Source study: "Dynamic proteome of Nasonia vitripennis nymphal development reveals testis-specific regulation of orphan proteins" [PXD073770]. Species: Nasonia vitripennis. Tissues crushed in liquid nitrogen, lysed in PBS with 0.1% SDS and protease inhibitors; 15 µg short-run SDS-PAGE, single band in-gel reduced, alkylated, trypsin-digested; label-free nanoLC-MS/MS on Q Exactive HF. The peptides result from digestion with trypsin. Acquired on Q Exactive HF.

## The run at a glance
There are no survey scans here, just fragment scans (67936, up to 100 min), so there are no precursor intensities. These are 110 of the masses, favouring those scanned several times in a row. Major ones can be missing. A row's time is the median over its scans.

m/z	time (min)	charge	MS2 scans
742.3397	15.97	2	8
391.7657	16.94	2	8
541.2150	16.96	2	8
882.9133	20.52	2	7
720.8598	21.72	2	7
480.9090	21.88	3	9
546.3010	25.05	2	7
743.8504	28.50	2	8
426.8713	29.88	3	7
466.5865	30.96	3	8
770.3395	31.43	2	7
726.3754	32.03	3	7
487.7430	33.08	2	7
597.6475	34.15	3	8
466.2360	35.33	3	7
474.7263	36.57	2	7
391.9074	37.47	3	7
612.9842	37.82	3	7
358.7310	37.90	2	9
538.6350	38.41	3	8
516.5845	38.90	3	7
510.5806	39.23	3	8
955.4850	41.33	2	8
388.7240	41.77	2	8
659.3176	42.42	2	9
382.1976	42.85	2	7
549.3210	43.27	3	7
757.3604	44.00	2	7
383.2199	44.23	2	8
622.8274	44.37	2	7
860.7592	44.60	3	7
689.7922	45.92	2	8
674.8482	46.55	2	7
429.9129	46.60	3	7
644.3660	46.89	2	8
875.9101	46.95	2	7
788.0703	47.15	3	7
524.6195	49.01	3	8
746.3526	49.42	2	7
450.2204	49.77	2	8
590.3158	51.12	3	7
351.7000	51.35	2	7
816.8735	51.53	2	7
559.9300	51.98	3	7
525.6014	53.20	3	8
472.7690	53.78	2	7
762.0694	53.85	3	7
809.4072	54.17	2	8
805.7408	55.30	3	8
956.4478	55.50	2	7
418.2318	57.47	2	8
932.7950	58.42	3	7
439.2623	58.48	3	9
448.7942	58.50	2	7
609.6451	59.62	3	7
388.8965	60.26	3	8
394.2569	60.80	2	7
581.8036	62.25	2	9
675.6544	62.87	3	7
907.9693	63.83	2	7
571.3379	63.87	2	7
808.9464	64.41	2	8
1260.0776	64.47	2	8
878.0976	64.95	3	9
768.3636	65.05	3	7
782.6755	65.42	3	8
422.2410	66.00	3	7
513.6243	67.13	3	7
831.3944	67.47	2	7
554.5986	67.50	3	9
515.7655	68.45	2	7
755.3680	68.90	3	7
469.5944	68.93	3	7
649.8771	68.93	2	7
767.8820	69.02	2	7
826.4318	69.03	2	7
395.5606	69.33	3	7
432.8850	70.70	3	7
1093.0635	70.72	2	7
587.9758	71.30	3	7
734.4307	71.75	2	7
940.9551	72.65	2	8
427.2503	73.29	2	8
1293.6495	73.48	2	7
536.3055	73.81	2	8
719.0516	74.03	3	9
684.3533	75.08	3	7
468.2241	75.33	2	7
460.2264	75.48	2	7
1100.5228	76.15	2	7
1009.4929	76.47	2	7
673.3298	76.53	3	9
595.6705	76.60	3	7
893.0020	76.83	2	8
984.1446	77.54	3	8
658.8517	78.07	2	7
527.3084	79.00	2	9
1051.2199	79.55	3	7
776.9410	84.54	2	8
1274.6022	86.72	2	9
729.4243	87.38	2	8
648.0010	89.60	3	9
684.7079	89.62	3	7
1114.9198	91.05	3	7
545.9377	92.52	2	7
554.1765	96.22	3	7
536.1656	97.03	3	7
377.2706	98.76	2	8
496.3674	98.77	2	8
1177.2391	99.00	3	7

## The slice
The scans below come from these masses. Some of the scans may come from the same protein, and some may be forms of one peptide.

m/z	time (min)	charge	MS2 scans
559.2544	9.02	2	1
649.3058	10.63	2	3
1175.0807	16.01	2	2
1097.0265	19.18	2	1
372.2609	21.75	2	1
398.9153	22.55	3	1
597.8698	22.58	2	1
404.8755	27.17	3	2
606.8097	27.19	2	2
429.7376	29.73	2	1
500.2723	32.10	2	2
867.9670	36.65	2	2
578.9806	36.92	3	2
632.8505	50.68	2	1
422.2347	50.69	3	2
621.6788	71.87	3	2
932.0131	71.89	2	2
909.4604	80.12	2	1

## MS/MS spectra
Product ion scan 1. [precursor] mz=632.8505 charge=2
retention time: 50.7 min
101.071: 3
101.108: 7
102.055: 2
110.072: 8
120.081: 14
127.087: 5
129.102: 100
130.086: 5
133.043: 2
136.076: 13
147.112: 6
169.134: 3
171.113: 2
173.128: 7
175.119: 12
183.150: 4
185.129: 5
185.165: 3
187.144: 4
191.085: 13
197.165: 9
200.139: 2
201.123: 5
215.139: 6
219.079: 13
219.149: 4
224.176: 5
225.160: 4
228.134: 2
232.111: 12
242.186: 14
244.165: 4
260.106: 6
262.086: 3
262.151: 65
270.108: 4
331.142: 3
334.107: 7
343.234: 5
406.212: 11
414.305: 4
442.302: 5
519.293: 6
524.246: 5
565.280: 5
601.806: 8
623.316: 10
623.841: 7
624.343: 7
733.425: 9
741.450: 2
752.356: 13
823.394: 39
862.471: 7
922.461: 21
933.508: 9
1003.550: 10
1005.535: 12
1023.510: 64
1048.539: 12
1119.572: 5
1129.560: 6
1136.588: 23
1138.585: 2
Assigned peaks: a1+ 101.108, imm. E 102.055, imm. F 120.081, internal VA 171.113, internal TV-CO 173.128, y1+ 175.119, internal LT-CO 187.144, internal TV 201.123, internal LT 215.139, b2-H2O+ 224.176, b2-NH3+ 225.160, b2+ 242.186, y2+ 262.151, b3+ 343.234, a4+ 414.305, b4+ 442.302, y4+ 524.246, y5+ 623.316, prec-H2O++ 623.841, prec-H2O++ isotope 624.343, b7+ 741.450, y6+ 752.356, y7+ 823.394, y8+ 922.461, b9+ 1003.550, y9+ 1023.510, y10-NH3+ 1119.572, y10+ 1136.588
Top hit: KLTVAEVFDSR
Confidence: almost certain, 99%
Likely co-fragmented peptide: M[Oxidation]ADAETLIC[Carbamidomethyl]VK/2 at m/z 633.81, with y1+ 147.112, b2+ 219.079, b3+ 334.107, y3+ 406.212, y4+ 519.293, y6+ 733.425, y7+ 862.471, y8+ 933.508, y9+ 1048.539

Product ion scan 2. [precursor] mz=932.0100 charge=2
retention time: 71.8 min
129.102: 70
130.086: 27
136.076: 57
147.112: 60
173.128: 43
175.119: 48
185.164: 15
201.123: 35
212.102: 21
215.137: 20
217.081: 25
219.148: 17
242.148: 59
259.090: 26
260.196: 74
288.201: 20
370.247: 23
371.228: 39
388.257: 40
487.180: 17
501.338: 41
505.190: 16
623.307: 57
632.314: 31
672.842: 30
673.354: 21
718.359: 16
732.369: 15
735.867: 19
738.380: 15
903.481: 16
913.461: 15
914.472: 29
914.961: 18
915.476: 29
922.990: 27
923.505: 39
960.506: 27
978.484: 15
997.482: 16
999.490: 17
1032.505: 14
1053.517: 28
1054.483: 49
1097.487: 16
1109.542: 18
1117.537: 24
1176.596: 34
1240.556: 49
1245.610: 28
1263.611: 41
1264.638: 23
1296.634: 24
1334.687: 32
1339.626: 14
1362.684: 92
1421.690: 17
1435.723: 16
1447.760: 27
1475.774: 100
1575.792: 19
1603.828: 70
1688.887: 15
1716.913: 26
Assigned peaks: y1-H2O+ 129.102, y1-NH3+ 130.086, y1+ 147.112, internal ES 217.081, a2+ 219.148, internal LQ 242.148, internal EE 259.090, y2+ 260.196, y3-NH3+ 371.228, y3+ 388.257, y4+ 501.338, b11-H2O++ 623.307, b11++ 632.314, b12-H2O++ 672.842, prec-NH3++ 923.505, b8+ 960.506, b10+ 1176.596, b11-H2O+ 1245.610, b11+ 1263.611, a12+ 1334.687, b12+ 1362.684, b13+ 1475.774, b14+ 1603.828, b15+ 1716.913
Top hit: VFSVLREESESVLQLK
Confidence: highly likely, 90%

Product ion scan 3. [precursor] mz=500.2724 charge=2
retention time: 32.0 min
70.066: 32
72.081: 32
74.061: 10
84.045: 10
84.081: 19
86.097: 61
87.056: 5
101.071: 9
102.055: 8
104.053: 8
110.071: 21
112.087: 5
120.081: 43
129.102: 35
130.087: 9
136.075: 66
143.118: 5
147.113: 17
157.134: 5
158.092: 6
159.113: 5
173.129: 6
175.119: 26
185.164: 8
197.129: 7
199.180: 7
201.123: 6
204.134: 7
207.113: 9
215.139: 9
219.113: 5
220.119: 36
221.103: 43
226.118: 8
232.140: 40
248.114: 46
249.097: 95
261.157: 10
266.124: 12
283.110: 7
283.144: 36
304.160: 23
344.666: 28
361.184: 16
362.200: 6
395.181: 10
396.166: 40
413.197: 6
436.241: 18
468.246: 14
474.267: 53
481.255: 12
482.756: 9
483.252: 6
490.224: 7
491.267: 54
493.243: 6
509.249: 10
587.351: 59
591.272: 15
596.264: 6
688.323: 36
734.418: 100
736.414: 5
Assigned peaks: imm. E-H2O 84.045, imm. L/I 86.097, a1+ 101.071, imm. E 102.055, imm. H 110.071, imm. R-NH3 112.087, imm. F 120.081, y1-NH3+ 158.092, y1+ 175.119, y2+ 232.140, b2-H2O+ 248.114, b2-NH3+ 249.097, b2+ 266.124, y3+ 361.184, b3-H2O+ 395.181, b3-NH3+ 396.166, b3+ 413.197, y7++ 436.241, y4+ 474.267, prec-H2O++ 491.267, b4-NH3+ 509.249, y5+ 587.351, y6+ 734.418
Top hit: QHFILEGR
Confidence: almost certain, 99%

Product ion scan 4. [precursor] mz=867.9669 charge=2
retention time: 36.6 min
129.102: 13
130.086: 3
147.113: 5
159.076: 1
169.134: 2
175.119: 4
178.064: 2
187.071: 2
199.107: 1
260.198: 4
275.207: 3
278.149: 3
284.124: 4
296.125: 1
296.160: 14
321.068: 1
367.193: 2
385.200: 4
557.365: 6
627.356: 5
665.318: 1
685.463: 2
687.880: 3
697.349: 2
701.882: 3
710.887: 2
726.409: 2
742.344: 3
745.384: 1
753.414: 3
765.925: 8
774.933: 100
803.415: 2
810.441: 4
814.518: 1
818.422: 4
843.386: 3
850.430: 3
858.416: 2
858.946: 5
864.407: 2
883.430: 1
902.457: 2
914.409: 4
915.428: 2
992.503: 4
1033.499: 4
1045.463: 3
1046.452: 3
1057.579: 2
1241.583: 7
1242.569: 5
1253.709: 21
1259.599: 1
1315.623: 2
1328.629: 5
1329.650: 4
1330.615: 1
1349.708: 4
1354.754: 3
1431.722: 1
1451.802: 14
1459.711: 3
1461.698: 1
Assigned peaks: y1-H2O+ 129.102, y1-NH3+ 130.086, y1+ 147.113, a2+ 159.076, b2+ 187.071, internal PT 199.107, y2+ 260.198, internal PPT-H2O 278.149, b3+ 284.124, internal PPT 296.160, y5+ 557.365, y11++ 627.356, y6+ 685.463, internal PVNEEK 697.349, y13++ 726.409, y14-H2O++ 765.925, y14++ 774.933, y9+ 1057.579, y11+ 1253.709, y12+ 1354.754, y13+ 1451.802
Top hit: DAPPTPVNEEKPTVIK
Confidence: almost certain, 99%

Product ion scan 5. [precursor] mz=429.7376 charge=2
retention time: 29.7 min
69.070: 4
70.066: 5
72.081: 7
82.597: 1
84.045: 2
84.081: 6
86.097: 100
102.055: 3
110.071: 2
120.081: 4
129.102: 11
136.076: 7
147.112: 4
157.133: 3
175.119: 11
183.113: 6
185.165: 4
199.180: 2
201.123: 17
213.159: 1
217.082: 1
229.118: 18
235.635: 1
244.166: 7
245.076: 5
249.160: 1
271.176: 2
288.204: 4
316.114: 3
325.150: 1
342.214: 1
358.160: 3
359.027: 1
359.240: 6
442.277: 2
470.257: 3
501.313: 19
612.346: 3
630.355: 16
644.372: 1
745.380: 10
Assigned peaks: imm. E-H2O 84.045, imm. L/I 86.097, imm. E 102.055, y1+ 175.119, a2+ 201.123, internal DE-CO 217.082, b2+ 229.118, internal DE 245.076, y2-NH3+ 271.176, y2+ 288.204, internal DEA 316.114, y3-NH3+ 342.214, b3+ 358.160, y3+ 359.240, y5+ 501.313, y6-H2O+ 612.346, y6+ 630.355, y7+ 745.380
Top hit: IDEAAALR
Confidence: almost certain, 99%

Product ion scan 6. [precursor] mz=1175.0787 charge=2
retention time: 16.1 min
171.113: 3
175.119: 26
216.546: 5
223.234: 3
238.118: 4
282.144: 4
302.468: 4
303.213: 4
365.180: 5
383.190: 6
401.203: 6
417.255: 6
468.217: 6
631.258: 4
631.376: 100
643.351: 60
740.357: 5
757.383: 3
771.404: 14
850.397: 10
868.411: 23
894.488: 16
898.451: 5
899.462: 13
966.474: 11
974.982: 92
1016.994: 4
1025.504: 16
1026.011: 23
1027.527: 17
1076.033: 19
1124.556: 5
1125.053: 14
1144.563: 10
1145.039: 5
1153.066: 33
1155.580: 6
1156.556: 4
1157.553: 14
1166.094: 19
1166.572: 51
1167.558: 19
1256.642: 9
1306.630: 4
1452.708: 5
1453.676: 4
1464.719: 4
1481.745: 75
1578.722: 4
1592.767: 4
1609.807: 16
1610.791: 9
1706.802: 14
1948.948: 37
Assigned peaks: a2+ 171.113, y1+ 175.119, b3-H2O+ 282.144, y2+ 303.213, b4-H2O+ 383.190, b4+ 401.203, y3+ 417.255, internal PGGQQ 468.217, y5+ 643.351, b8+ 740.357, y6+ 771.404, b9-H2O+ 850.397, b9+ 868.411, y7+ 899.462, y17-NH3++ 966.474, y17++ 974.982, y18-NH3++ 1016.994, y18++ 1025.504, y18++ isotope 1026.011, y8+ 1027.527, y19++ 1076.033, y20++ 1124.556, y9+ 1155.580, prec-NH3++ 1166.572, y10+ 1256.642, y12-NH3+ 1464.719, y12+ 1481.745, y13-NH3+ 1592.767, y13+ 1609.807, b16+ 1706.802, y17+ 1948.948
Top hit: TPTTPGGQQPQTQQQQPENKR
Confidence: almost certain, 99%

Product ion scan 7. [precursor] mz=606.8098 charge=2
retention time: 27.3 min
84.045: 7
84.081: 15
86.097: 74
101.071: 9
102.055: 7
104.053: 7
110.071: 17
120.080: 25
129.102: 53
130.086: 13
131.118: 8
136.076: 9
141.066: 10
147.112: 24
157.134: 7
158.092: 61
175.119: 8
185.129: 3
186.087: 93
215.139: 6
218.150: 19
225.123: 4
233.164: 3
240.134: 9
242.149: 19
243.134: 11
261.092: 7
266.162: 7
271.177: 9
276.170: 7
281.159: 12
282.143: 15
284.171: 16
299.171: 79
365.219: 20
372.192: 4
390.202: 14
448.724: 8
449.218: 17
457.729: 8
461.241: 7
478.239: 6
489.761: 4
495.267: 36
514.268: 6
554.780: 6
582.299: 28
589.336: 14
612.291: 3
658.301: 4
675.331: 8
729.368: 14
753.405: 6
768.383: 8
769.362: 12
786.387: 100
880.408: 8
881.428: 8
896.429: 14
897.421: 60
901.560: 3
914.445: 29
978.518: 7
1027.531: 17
Assigned peaks: imm. Q-NH3 84.045, imm. K-NH3 84.081, imm. L/I 86.097, imm. Q 101.071, imm. H 110.071, imm. F 120.080, y1-H2O+ 129.102, y1-NH3+ 130.086, y1+ 147.112, internal AL-CO 157.134, a2+ 158.092, internal AL 185.129, b2+ 186.087, internal LQ 242.149, y2-H2O+ 266.162, a3+ 271.177, b3-H2O+ 281.159, b3-NH3+ 282.143, y2+ 284.171, b3+ 299.171, y8-H2O++ 448.724, y8++ 457.729, y4-NH3+ 478.239, y4+ 495.267, y9++ 514.268, y5+ 582.299, y6+ 729.368, y7-H2O+ 768.383, y7-NH3+ 769.362, y7+ 786.387, y8-H2O+ 896.429, y8-NH3+ 897.421, y8+ 914.445, y9+ 1027.531
Top hit: NALQGFSPNHK
Confidence: almost certain, 99%

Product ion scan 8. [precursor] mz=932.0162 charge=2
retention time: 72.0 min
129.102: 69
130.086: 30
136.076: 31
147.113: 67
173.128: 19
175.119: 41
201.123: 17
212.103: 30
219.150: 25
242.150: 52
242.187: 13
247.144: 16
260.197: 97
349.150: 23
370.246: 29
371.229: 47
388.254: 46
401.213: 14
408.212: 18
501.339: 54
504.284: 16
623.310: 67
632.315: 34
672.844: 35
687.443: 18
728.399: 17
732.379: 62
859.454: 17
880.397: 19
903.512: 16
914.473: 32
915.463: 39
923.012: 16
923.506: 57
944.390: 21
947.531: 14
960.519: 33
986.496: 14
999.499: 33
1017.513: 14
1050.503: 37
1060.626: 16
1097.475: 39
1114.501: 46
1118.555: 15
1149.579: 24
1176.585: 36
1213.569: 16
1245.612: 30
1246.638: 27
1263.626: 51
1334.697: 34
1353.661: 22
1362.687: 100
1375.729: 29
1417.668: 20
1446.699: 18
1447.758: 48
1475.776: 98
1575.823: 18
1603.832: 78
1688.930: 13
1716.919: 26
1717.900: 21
Same precursor as scan 2 and at about the same time. Shared peaks include that scan's b12+, b13+, b14+, b15+, y1+, y2+, y3+ and y4+.
Assigned peaks: y1-H2O+ 129.102, y1-NH3+ 130.086, y1+ 147.113, a2+ 219.150, internal LQ 242.150, y2-H2O+ 242.187, b2+ 247.144, y2+ 260.197, y3-H2O+ 370.246, y3-NH3+ 371.229, y3+ 388.254, y4+ 501.339, b11-H2O++ 623.310, b11++ 632.315, b12-H2O++ 672.844, y6+ 687.443, y8+ 903.512, prec-H2O++ 923.012, prec-NH3++ 923.506, b8+ 960.519, b10+ 1176.585, b11-H2O+ 1245.612, b11+ 1263.626, a12+ 1334.697, b12+ 1362.687, b13+ 1475.776, b14+ 1603.832, a15+ 1688.930, b15+ 1716.919
Top hit: VFSVLREESESVLQLK
Confidence: almost certain, 99%

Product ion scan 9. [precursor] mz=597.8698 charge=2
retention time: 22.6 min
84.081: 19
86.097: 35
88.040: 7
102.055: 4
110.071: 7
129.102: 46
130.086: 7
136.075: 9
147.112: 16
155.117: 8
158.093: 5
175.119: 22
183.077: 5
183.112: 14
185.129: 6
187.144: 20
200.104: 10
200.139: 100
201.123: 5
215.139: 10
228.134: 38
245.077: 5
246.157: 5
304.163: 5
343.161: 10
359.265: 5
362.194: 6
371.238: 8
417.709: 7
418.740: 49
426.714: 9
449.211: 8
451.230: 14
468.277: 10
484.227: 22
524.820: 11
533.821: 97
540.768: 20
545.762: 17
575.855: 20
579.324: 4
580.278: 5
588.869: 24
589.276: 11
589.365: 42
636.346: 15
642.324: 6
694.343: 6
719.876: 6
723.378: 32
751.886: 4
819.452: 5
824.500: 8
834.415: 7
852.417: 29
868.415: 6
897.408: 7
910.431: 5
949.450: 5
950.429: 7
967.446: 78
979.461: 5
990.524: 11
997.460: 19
Assigned peaks: imm. K-NH3 84.081, imm. L/I 86.097, imm. D 88.040, y1-H2O+ 129.102, y1-NH3+ 130.086, y1+ 147.112, a2+ 187.144, b2+ 215.139, y3+ 359.265, b3+ 371.238, b7++ 418.740, b8++ 468.277, b9++ 524.820, prec-H2O++ 588.869, prec-NH3++ 589.365, b7-NH3+ 819.452, y7+ 824.500
Top hit: TLRPRPDVLK
Confidence: almost certain, 99%
Likely co-fragmented peptide: NLDESGKFER/2 at m/z 597.79, with y1+ 175.119, b2+ 228.134, y2+ 304.163, b3+ 343.161, y3+ 451.230, y4+ 579.324, y5+ 636.346, y6+ 723.378, y7+ 852.417, y8+ 967.446

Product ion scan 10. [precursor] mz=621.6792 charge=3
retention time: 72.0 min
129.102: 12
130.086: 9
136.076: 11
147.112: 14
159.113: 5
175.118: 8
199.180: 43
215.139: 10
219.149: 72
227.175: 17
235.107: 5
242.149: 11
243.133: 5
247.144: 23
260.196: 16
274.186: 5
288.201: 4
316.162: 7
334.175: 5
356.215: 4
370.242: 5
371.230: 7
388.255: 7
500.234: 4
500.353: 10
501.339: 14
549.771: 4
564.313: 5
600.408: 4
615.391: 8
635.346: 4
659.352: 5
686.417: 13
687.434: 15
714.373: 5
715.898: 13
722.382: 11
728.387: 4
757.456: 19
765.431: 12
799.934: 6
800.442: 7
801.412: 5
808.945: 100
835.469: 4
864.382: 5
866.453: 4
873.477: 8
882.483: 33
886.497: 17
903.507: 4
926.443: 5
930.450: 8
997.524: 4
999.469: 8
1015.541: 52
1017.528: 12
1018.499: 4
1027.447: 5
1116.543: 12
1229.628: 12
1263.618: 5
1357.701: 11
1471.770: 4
Same neutral mass as scan 8, in a different charge state and at about the same time. Shared peaks include that scan's b2+, b11+, y1+, y2+, y3+, y4+, y6+ and y8+.
Assigned peaks: y1-H2O+ 129.102, y1-NH3+ 130.086, y1+ 147.112, a2+ 219.149, internal FS 235.107, internal LQ 242.149, b2+ 247.144, y2+ 260.196, b3-H2O+ 316.162, b3+ 334.175, y3-H2O+ 370.242, y3-NH3+ 371.230, y3+ 388.255, y4+ 501.339, y5+ 600.408, y11++ 659.352, y6+ 687.434, y12++ 715.898, y13++ 765.431, y14-H2O++ 799.934, y14-NH3++ 800.442, y14++ 808.945, y15-H2O++ 873.477, y15++ 882.483, y8-NH3+ 886.497, y8+ 903.507, y9-NH3+ 1015.541, b11+ 1263.618
Top hit: VFSVLREESESVLQLK
Confidence: almost certain, 99%

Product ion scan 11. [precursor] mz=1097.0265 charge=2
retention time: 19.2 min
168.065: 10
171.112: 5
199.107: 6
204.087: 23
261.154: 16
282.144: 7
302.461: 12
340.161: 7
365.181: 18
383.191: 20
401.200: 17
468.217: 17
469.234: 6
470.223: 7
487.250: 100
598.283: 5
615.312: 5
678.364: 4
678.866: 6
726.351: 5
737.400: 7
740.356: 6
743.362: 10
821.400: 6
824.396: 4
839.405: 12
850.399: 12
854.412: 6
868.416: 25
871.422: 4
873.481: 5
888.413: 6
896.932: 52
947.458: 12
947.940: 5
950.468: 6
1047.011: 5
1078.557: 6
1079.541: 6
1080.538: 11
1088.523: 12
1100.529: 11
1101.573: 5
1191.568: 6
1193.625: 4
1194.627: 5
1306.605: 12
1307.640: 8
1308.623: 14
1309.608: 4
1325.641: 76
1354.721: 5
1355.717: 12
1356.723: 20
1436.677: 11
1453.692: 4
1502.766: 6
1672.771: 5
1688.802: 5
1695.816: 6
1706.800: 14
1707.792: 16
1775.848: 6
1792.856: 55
Relative to scan 6, this peptide measures about 156.10 Da lighter. Recurring here: scan 6's b4+, b8+, b9+ and b16+. Moved by the same mass: that scan's y3+ to 261.154 (y2+ here), y5+ to 487.250 (y4+ here), y6+ to 615.312 (y5+ here), y7+ to 743.362 (y6+ here), y8+ to 871.422 (y7+ here).
Assigned peaks: a2+ 171.112, b2+ 199.107, y2+ 261.154, b3-H2O+ 282.144, internal PGGQ 340.161, b4-H2O+ 383.191, b4+ 401.200, internal PGGQQ 468.217, y4-H2O+ 469.234, y4-NH3+ 470.223, y4+ 487.250, y5-NH3+ 598.283, y5+ 615.312, y6-NH3+ 726.351, b8+ 740.356, y6+ 743.362, y15-H2O++ 839.405, b9-H2O+ 850.399, y7-NH3+ 854.412, b9+ 868.416, y7+ 871.422, y16-NH3++ 888.413, y16++ 896.932, y17++ 947.458, prec-NH3++ 1088.523, y9+ 1100.529, y11-H2O+ 1307.640, y11-NH3+ 1308.623, y11+ 1325.641, y12-NH3+ 1436.677, y12+ 1453.692, b16-H2O+ 1688.802, y15+ 1695.816, b16+ 1706.800, b16+ isotope 1707.792, y16-NH3+ 1775.848, y16+ 1792.856
Top hit: TPTTPGGQQPQTQQQQPENK
Confidence: almost certain, 99%

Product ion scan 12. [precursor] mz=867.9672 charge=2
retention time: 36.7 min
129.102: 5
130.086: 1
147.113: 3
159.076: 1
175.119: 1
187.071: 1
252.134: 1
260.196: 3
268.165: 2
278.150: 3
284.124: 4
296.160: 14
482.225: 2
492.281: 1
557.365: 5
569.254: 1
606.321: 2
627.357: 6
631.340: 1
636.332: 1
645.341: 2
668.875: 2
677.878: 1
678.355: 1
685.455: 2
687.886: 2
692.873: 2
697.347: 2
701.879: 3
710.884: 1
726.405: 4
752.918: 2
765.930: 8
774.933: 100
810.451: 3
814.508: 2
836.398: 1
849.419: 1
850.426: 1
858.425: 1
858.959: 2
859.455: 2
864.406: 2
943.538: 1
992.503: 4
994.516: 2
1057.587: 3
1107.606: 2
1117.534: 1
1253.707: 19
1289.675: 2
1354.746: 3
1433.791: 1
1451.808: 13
Same precursor as scan 4 and at about the same time. The peaks in common include scan 4's y6+, y9+, y11+, y11++, y12+, y13+, y13++ and y14++.
Assigned peaks: y1-H2O+ 129.102, y1-NH3+ 130.086, y1+ 147.113, a2+ 159.076, b2+ 187.071, y2+ 260.196, internal PPT-H2O 278.150, b3+ 284.124, internal PPT 296.160, b5+ 482.225, internal PPTPV 492.281, y5+ 557.365, internal PVNEE 569.254, internal PPTPVN 606.321, y11++ 627.357, y12-H2O++ 668.875, y12++ 677.878, y6+ 685.455, internal PVNEEK 697.347, y13++ 726.405, y14-H2O++ 765.930, y14++ 774.933, y15++ 810.451, y7+ 814.508, prec-H2O++ 858.959, prec-NH3++ 859.455, y8+ 943.538, y9+ 1057.587, y11+ 1253.707, y12+ 1354.746, y13-H2O+ 1433.791, y13+ 1451.808
Top hit: DAPPTPVNEEKPTVIK
Confidence: almost certain, 99%

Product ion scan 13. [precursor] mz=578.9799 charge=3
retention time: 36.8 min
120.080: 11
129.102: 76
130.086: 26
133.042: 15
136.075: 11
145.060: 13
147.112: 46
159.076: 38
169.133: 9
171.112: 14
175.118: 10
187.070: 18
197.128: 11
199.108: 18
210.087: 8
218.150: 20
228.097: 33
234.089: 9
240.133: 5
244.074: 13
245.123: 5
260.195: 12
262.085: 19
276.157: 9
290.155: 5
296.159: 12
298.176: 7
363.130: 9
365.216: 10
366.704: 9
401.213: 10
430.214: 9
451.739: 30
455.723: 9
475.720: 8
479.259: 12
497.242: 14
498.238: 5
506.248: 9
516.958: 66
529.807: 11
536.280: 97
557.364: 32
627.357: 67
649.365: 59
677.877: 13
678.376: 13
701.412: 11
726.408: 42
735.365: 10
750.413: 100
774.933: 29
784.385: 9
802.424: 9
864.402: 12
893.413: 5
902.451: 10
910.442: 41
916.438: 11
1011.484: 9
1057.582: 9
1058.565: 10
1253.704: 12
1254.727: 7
Same neutral mass as scan 4, in a different charge state and at about the same time. Shared peaks include scan 4's y1+, y2+, y5+, y9+, y11+, y11++, y13++ and y14++.
Assigned peaks: y1-H2O+ 129.102, y1-NH3+ 130.086, y1+ 147.112, a2+ 159.076, b2+ 187.070, y2+ 260.195, internal PPT 296.159, internal TPV 298.176, y14+++ 516.958, y5+ 557.364, y11++ 627.357, y12++ 677.877, y12++ isotope 678.376, y13++ 726.408, y14++ 774.933, y9+ 1057.582, y11+ 1253.704
Top hit: DAPPTPVNEEKPTVIK
Confidence: almost certain, 99%
Likely co-fragmented peptide: GSTC[Carbamidomethyl]TLGNFAK/2 at m/z 578.28, with b2+ 145.060, y2+ 218.150, y3+ 365.216, y4+ 479.259, y5+ 536.280, y6+ 649.365, y7+ 750.413, y8+ 910.442, y9+ 1011.484

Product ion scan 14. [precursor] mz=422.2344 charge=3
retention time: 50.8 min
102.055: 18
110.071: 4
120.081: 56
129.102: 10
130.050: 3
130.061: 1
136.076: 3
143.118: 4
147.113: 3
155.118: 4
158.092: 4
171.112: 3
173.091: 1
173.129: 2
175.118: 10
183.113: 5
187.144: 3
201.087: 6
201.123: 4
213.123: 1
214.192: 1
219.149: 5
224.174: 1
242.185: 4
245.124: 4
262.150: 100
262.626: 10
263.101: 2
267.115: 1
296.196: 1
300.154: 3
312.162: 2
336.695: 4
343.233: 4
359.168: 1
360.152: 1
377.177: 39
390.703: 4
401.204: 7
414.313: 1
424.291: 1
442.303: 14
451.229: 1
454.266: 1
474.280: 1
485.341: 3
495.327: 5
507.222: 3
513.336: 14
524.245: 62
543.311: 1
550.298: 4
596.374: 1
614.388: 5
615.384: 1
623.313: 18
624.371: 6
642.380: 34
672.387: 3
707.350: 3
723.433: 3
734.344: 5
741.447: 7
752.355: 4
The same neutral mass as scan 1, at another charge and at about the same time. Recurring here: that scan's b3+, b4+, b7+, y1+, y2+, y4+, y5+ and y6+.
Assigned peaks: imm. E 102.055, imm. F 120.081, internal VA-CO 143.118, y1-NH3+ 158.092, internal VA 171.112, internal AE-CO 173.091, internal TV-CO 173.129, y1+ 175.118, internal TV-H2O 183.113, internal AE 201.087, internal TV 201.123, a2+ 214.192, b2-H2O+ 224.174, b2+ 242.185, y2-NH3+ 245.124, y2+ 262.150, y4++ 262.626, internal FD 263.101, internal VAE 300.154, y5++ 312.162, b3+ 343.233, y3-H2O+ 359.168, y3-NH3+ 360.152, y3+ 377.177, internal TVAE 401.204, b4-H2O+ 424.291, b4+ 442.303, a5+ 485.341, b5-H2O+ 495.327, y4-NH3+ 507.222, b5+ 513.336, y4+ 524.245, a6+ 614.388, y5+ 623.313, b6-H2O+ 624.371, b6+ 642.380, b7-H2O+ 723.433, y6-H2O+ 734.344, b7+ 741.447, y6+ 752.355
Top hit: KLTVAEVFDSR
Confidence: almost certain, 99%

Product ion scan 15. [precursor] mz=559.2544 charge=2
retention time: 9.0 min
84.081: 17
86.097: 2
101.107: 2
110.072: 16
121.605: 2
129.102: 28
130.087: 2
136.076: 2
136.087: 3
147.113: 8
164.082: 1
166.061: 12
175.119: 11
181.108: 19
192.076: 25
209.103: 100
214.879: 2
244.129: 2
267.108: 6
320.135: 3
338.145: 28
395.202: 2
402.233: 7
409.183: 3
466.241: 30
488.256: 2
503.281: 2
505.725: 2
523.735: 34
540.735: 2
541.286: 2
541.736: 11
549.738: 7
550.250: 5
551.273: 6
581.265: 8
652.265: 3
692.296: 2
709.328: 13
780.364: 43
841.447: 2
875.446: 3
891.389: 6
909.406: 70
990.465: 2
Assigned peaks: imm. H 110.072, imm. Y 136.076, y1+ 175.119, a2+ 181.108, b2+ 209.103, internal HE 267.108, b3-H2O+ 320.135, b3+ 338.145, y3+ 395.202, b4+ 409.183, y4+ 466.241, y9++ 523.735, prec-H2O++ 550.250, y5+ 581.265, b6+ 652.265, y6-NH3+ 692.296, y6+ 709.328, y7+ 780.364, y8-H2O+ 891.389, y8+ 909.406
Top hit: AHEAQDAGYR
Confidence: almost certain, 99%

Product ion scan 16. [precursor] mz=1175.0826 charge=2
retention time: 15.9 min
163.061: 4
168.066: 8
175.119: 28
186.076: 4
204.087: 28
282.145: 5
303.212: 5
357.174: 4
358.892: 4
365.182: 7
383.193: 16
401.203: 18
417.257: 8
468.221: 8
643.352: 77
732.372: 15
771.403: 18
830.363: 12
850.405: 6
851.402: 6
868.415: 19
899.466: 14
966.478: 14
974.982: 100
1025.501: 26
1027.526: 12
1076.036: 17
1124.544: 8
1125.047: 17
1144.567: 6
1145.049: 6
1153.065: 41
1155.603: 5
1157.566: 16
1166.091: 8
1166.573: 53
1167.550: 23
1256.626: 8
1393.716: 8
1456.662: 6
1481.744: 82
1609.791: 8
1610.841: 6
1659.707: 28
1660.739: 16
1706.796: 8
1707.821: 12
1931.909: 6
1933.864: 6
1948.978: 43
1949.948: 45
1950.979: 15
The same precursor as scan 6 and at about the same time. Recurring here: that scan's y10+, y12+, y13+, y17+, y17++, y18++, y19++ and y20++.
Assigned peaks: y1+ 175.119, b3-H2O+ 282.145, y2+ 303.212, internal TTPG 357.174, b4-H2O+ 383.193, b4+ 401.203, y3+ 417.257, internal PGGQQ 468.221, y5+ 643.352, y12-H2O++ 732.372, y6+ 771.403, b9-H2O+ 850.405, b9-NH3+ 851.402, b9+ 868.415, y7+ 899.466, y17-NH3++ 966.478, y17++ 974.982, y18++ 1025.501, y8+ 1027.526, y19++ 1076.036, y20++ 1124.544, y20++ isotope 1125.047, y9+ 1155.603, prec-H2O++ 1166.091, prec-NH3++ 1166.573, y10+ 1256.626, y12+ 1481.744, y13+ 1609.791, b16+ 1706.796, y17-NH3+ 1931.909, y17+ 1948.978
Top hit: TPTTPGGQQPQTQQQQPENKR
Confidence: almost certain, 99%

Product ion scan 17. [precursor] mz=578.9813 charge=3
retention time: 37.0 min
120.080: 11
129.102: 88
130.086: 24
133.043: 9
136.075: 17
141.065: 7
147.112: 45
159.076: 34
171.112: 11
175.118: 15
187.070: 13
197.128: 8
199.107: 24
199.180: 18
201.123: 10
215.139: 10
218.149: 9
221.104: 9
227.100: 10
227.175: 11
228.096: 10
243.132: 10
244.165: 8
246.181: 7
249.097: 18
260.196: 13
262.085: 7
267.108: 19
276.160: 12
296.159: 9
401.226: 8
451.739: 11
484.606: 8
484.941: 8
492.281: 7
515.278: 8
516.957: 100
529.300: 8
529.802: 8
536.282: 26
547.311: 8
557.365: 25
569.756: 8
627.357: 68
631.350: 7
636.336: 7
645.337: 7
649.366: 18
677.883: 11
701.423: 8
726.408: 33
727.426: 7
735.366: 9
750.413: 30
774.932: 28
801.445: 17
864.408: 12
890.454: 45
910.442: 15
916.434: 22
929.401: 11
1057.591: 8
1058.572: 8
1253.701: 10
The same neutral mass as scan 12, in a different charge state and at about the same time. Shared peaks include that scan's y2+, y5+, y9+, y11+, y11++, y12++, y13++ and y14++.
Assigned peaks: y1-H2O+ 129.102, y1-NH3+ 130.086, y1+ 147.112, a2+ 159.076, b2+ 187.070, y2+ 260.196, internal PPT 296.159, y13+++ 484.606, y13+++ isotope 484.941, internal PPTPV 492.281, y14+++ 516.957, y9++ 529.300, y9++ isotope 529.802, y5+ 557.365, y11++ 627.357, y12++ 677.883, y13++ 726.408, y14++ 774.932, y15-H2O++ 801.445, y9+ 1057.591, y11+ 1253.701
Top hit: DAPPTPVNEEKPTVIK
Confidence: almost certain, 99%
Likely co-fragmented peptide: GSTC[Carbamidomethyl]TLGNFAK/2 at m/z 578.28, with y2+ 218.149, y5+ 536.282, y6+ 649.366, y7+ 750.413, y8+ 910.442

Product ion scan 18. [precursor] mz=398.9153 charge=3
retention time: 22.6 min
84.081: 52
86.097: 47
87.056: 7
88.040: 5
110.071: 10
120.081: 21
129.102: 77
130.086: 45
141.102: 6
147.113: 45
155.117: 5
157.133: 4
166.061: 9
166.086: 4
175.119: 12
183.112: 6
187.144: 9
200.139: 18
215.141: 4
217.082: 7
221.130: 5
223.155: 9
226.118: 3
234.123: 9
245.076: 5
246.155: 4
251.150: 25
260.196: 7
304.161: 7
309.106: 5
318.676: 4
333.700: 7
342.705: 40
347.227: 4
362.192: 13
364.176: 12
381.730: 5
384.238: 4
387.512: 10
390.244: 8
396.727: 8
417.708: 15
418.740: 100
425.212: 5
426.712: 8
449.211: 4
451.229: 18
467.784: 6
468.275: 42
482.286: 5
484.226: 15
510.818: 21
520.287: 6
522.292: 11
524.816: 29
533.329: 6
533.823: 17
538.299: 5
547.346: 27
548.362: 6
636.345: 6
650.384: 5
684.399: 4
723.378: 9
The same neutral mass as scan 9, in a different charge state and at about the same time. Shared peaks include scan 9's b2+, b7++, b8++, b9++ and y1+.
Assigned peaks: imm. K-NH3 84.081, imm. L/I 86.097, imm. D 88.040, y1-H2O+ 129.102, y1-NH3+ 130.086, y1+ 147.113, a2+ 187.144, b2+ 215.141, y2+ 260.196, b7++ 418.740, b8++ 468.275, y8-NH3++ 482.286, b9++ 524.816, y9++ 547.346
Top hit: TLRPRPDVLK
Confidence: almost certain, 99%

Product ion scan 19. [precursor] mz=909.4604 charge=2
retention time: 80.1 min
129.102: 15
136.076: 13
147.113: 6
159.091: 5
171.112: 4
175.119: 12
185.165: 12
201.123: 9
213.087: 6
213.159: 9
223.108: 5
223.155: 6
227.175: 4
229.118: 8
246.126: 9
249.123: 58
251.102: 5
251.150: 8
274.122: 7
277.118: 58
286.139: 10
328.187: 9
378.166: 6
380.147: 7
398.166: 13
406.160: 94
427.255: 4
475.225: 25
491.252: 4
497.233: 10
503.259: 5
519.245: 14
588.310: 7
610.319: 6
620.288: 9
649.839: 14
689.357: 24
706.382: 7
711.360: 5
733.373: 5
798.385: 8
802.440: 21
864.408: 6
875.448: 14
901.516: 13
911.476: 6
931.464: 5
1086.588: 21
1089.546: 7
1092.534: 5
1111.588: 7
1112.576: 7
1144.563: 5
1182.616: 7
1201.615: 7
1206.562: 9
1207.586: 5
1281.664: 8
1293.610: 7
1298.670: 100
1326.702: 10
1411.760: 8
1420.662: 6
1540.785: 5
Assigned peaks: no assignments
Top hit: unassigned

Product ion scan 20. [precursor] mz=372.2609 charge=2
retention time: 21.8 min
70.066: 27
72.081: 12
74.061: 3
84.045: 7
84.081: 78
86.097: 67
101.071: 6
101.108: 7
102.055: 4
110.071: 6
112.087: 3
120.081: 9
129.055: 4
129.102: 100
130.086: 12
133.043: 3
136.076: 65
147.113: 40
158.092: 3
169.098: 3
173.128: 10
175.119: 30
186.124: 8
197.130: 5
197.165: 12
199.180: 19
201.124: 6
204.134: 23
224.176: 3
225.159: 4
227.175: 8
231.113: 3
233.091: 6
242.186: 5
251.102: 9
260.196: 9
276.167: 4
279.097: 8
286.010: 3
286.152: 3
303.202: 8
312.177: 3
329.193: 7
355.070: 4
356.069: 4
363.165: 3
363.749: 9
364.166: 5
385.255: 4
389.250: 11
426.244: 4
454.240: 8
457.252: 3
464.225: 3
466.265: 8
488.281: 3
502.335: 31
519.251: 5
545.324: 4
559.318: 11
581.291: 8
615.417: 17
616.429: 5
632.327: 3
Assigned peaks: imm. K-NH3 84.081, imm. L/I 86.097, imm. K 101.108, y1-H2O+ 129.102, y1-NH3+ 130.086, y1+ 147.113, y2-H2O+ 186.124, y2+ 204.134, b2-H2O+ 224.176, b2-NH3+ 225.159, b2+ 242.186, prec-NH3++ 363.749, y4+ 389.250, y5+ 502.335
Top hit: LKIGKGK
Confidence: less likely, 30%
Not ruled out: KIKAVGK, less likely, 25%; another sequence or form, about even, 45%

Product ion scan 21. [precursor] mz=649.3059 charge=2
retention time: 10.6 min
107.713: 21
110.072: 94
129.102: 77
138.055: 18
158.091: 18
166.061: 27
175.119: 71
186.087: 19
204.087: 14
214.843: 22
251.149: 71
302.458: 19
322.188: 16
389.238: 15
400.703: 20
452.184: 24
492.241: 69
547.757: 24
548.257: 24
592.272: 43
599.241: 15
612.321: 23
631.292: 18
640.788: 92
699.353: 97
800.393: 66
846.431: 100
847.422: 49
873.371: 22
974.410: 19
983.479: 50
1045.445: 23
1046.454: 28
Assigned peaks: imm. H 110.072, a2+ 158.091, y1+ 175.119, b2+ 186.087, b4+ 452.184, y8++ 492.241, y9-H2O++ 547.757, y9-H2O++ isotope 548.257, y5+ 612.321, prec-NH3++ 640.788, y6+ 699.353, y8+ 983.479
Top hit: NAEHFSHNSVR
Confidence: almost certain, 99%

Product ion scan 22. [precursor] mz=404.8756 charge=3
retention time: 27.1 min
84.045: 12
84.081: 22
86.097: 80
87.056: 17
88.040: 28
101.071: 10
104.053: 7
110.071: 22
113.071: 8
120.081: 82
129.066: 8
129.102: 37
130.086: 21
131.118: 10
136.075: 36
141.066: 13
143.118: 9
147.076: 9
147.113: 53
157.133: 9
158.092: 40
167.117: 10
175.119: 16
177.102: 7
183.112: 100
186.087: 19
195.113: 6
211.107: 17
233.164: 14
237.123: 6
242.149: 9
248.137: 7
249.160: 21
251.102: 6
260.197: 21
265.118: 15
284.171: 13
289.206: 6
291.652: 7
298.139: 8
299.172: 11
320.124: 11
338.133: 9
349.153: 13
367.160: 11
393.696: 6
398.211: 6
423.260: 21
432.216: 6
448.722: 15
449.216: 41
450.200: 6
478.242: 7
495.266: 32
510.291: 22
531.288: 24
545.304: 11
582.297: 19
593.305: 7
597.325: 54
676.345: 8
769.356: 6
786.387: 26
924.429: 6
The same neutral mass as scan 7, at another charge and at about the same time. The peaks in common include scan 7's b2+, b3+, y1+, y2+, y4+, y5+ and y7+.
Assigned peaks: imm. Q-NH3 84.045, imm. K-NH3 84.081, imm. L/I 86.097, a1+ 87.056, imm. Q 101.071, imm. H 110.071, imm. F 120.081, y1-H2O+ 129.102, y1-NH3+ 130.086, y1+ 147.113, a2+ 158.092, b2+ 186.087, internal LQ 242.149, y4++ 248.137, y2+ 284.171, y5++ 291.652, b3+ 299.172, y7++ 393.696, y3+ 398.211, y8-H2O++ 448.722, y8-NH3++ 449.216, y4-NH3+ 478.242, y4+ 495.266, y5+ 582.297, y7-NH3+ 769.356, y7+ 786.387
Top hit: NALQGFSPNHK
Confidence: almost certain, 99%

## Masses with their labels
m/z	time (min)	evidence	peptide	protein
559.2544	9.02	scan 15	AHEAQDAGYR	Serine/threonine-protein phosphatase (A0A7M7IWT6)
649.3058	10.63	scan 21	NAEHFSHNSVR	Serine/threonine-protein phosphatase (A0A7M7IWT6)
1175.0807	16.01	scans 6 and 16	TPTTPGGQQPQTQQQQPENKR	Serine/threonine-protein phosphatase (A0A7M7IWT6)
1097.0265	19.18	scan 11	TPTTPGGQQPQTQQQQPENK	Serine/threonine-protein phosphatase (A0A7M7IWT6)
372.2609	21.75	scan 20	LKIGKGK (only a guess)	-
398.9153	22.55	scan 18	TLRPRPDVLK	Serine/threonine-protein phosphatase (A0A7M7IWT6)
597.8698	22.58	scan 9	TLRPRPDVLK	Serine/threonine-protein phosphatase (A0A7M7IWT6)
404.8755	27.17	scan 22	NALQGFSPNHK	Serine/threonine-protein phosphatase (A0A7M7IWT6)
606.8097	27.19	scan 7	NALQGFSPNHK	Serine/threonine-protein phosphatase (A0A7M7IWT6)
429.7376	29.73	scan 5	IDEAAALR	Serine/threonine-protein phosphatase (A0A7M7IWT6)
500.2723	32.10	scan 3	QHFILEGR	Serine/threonine-protein phosphatase (A0A7M7IWT6)
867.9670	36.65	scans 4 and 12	DAPPTPVNEEKPTVIK	Serine/threonine-protein phosphatase (A0A7M7IWT6)
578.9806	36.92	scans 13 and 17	DAPPTPVNEEKPTVIK	Serine/threonine-protein phosphatase (A0A7M7IWT6)
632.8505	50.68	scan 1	KLTVAEVFDSR	Serine/threonine-protein phosphatase (A0A7M7IWT6)
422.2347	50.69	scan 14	KLTVAEVFDSR	Serine/threonine-protein phosphatase (A0A7M7IWT6)
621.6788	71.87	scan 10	VFSVLREESESVLQLK	Serine/threonine-protein phosphatase (A0A7M7IWT6)
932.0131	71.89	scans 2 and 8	VFSVLREESESVLQLK	Serine/threonine-protein phosphatase (A0A7M7IWT6)
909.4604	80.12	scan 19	unknown	-

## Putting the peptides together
- Scans 1, 2, 3, 4, 5, 6, 7, 8, 9, 10, 11, 12, 13, 14, 15, 16, 17, 18, 21 and 22: 11 peptides of Serine/threonine-protein phosphatase (100118015, A0A7M7IWT6). These scans cover residues 26-62, 243-253, 279-288, 422-437, 459-469 and 491-527 of its 536 residues.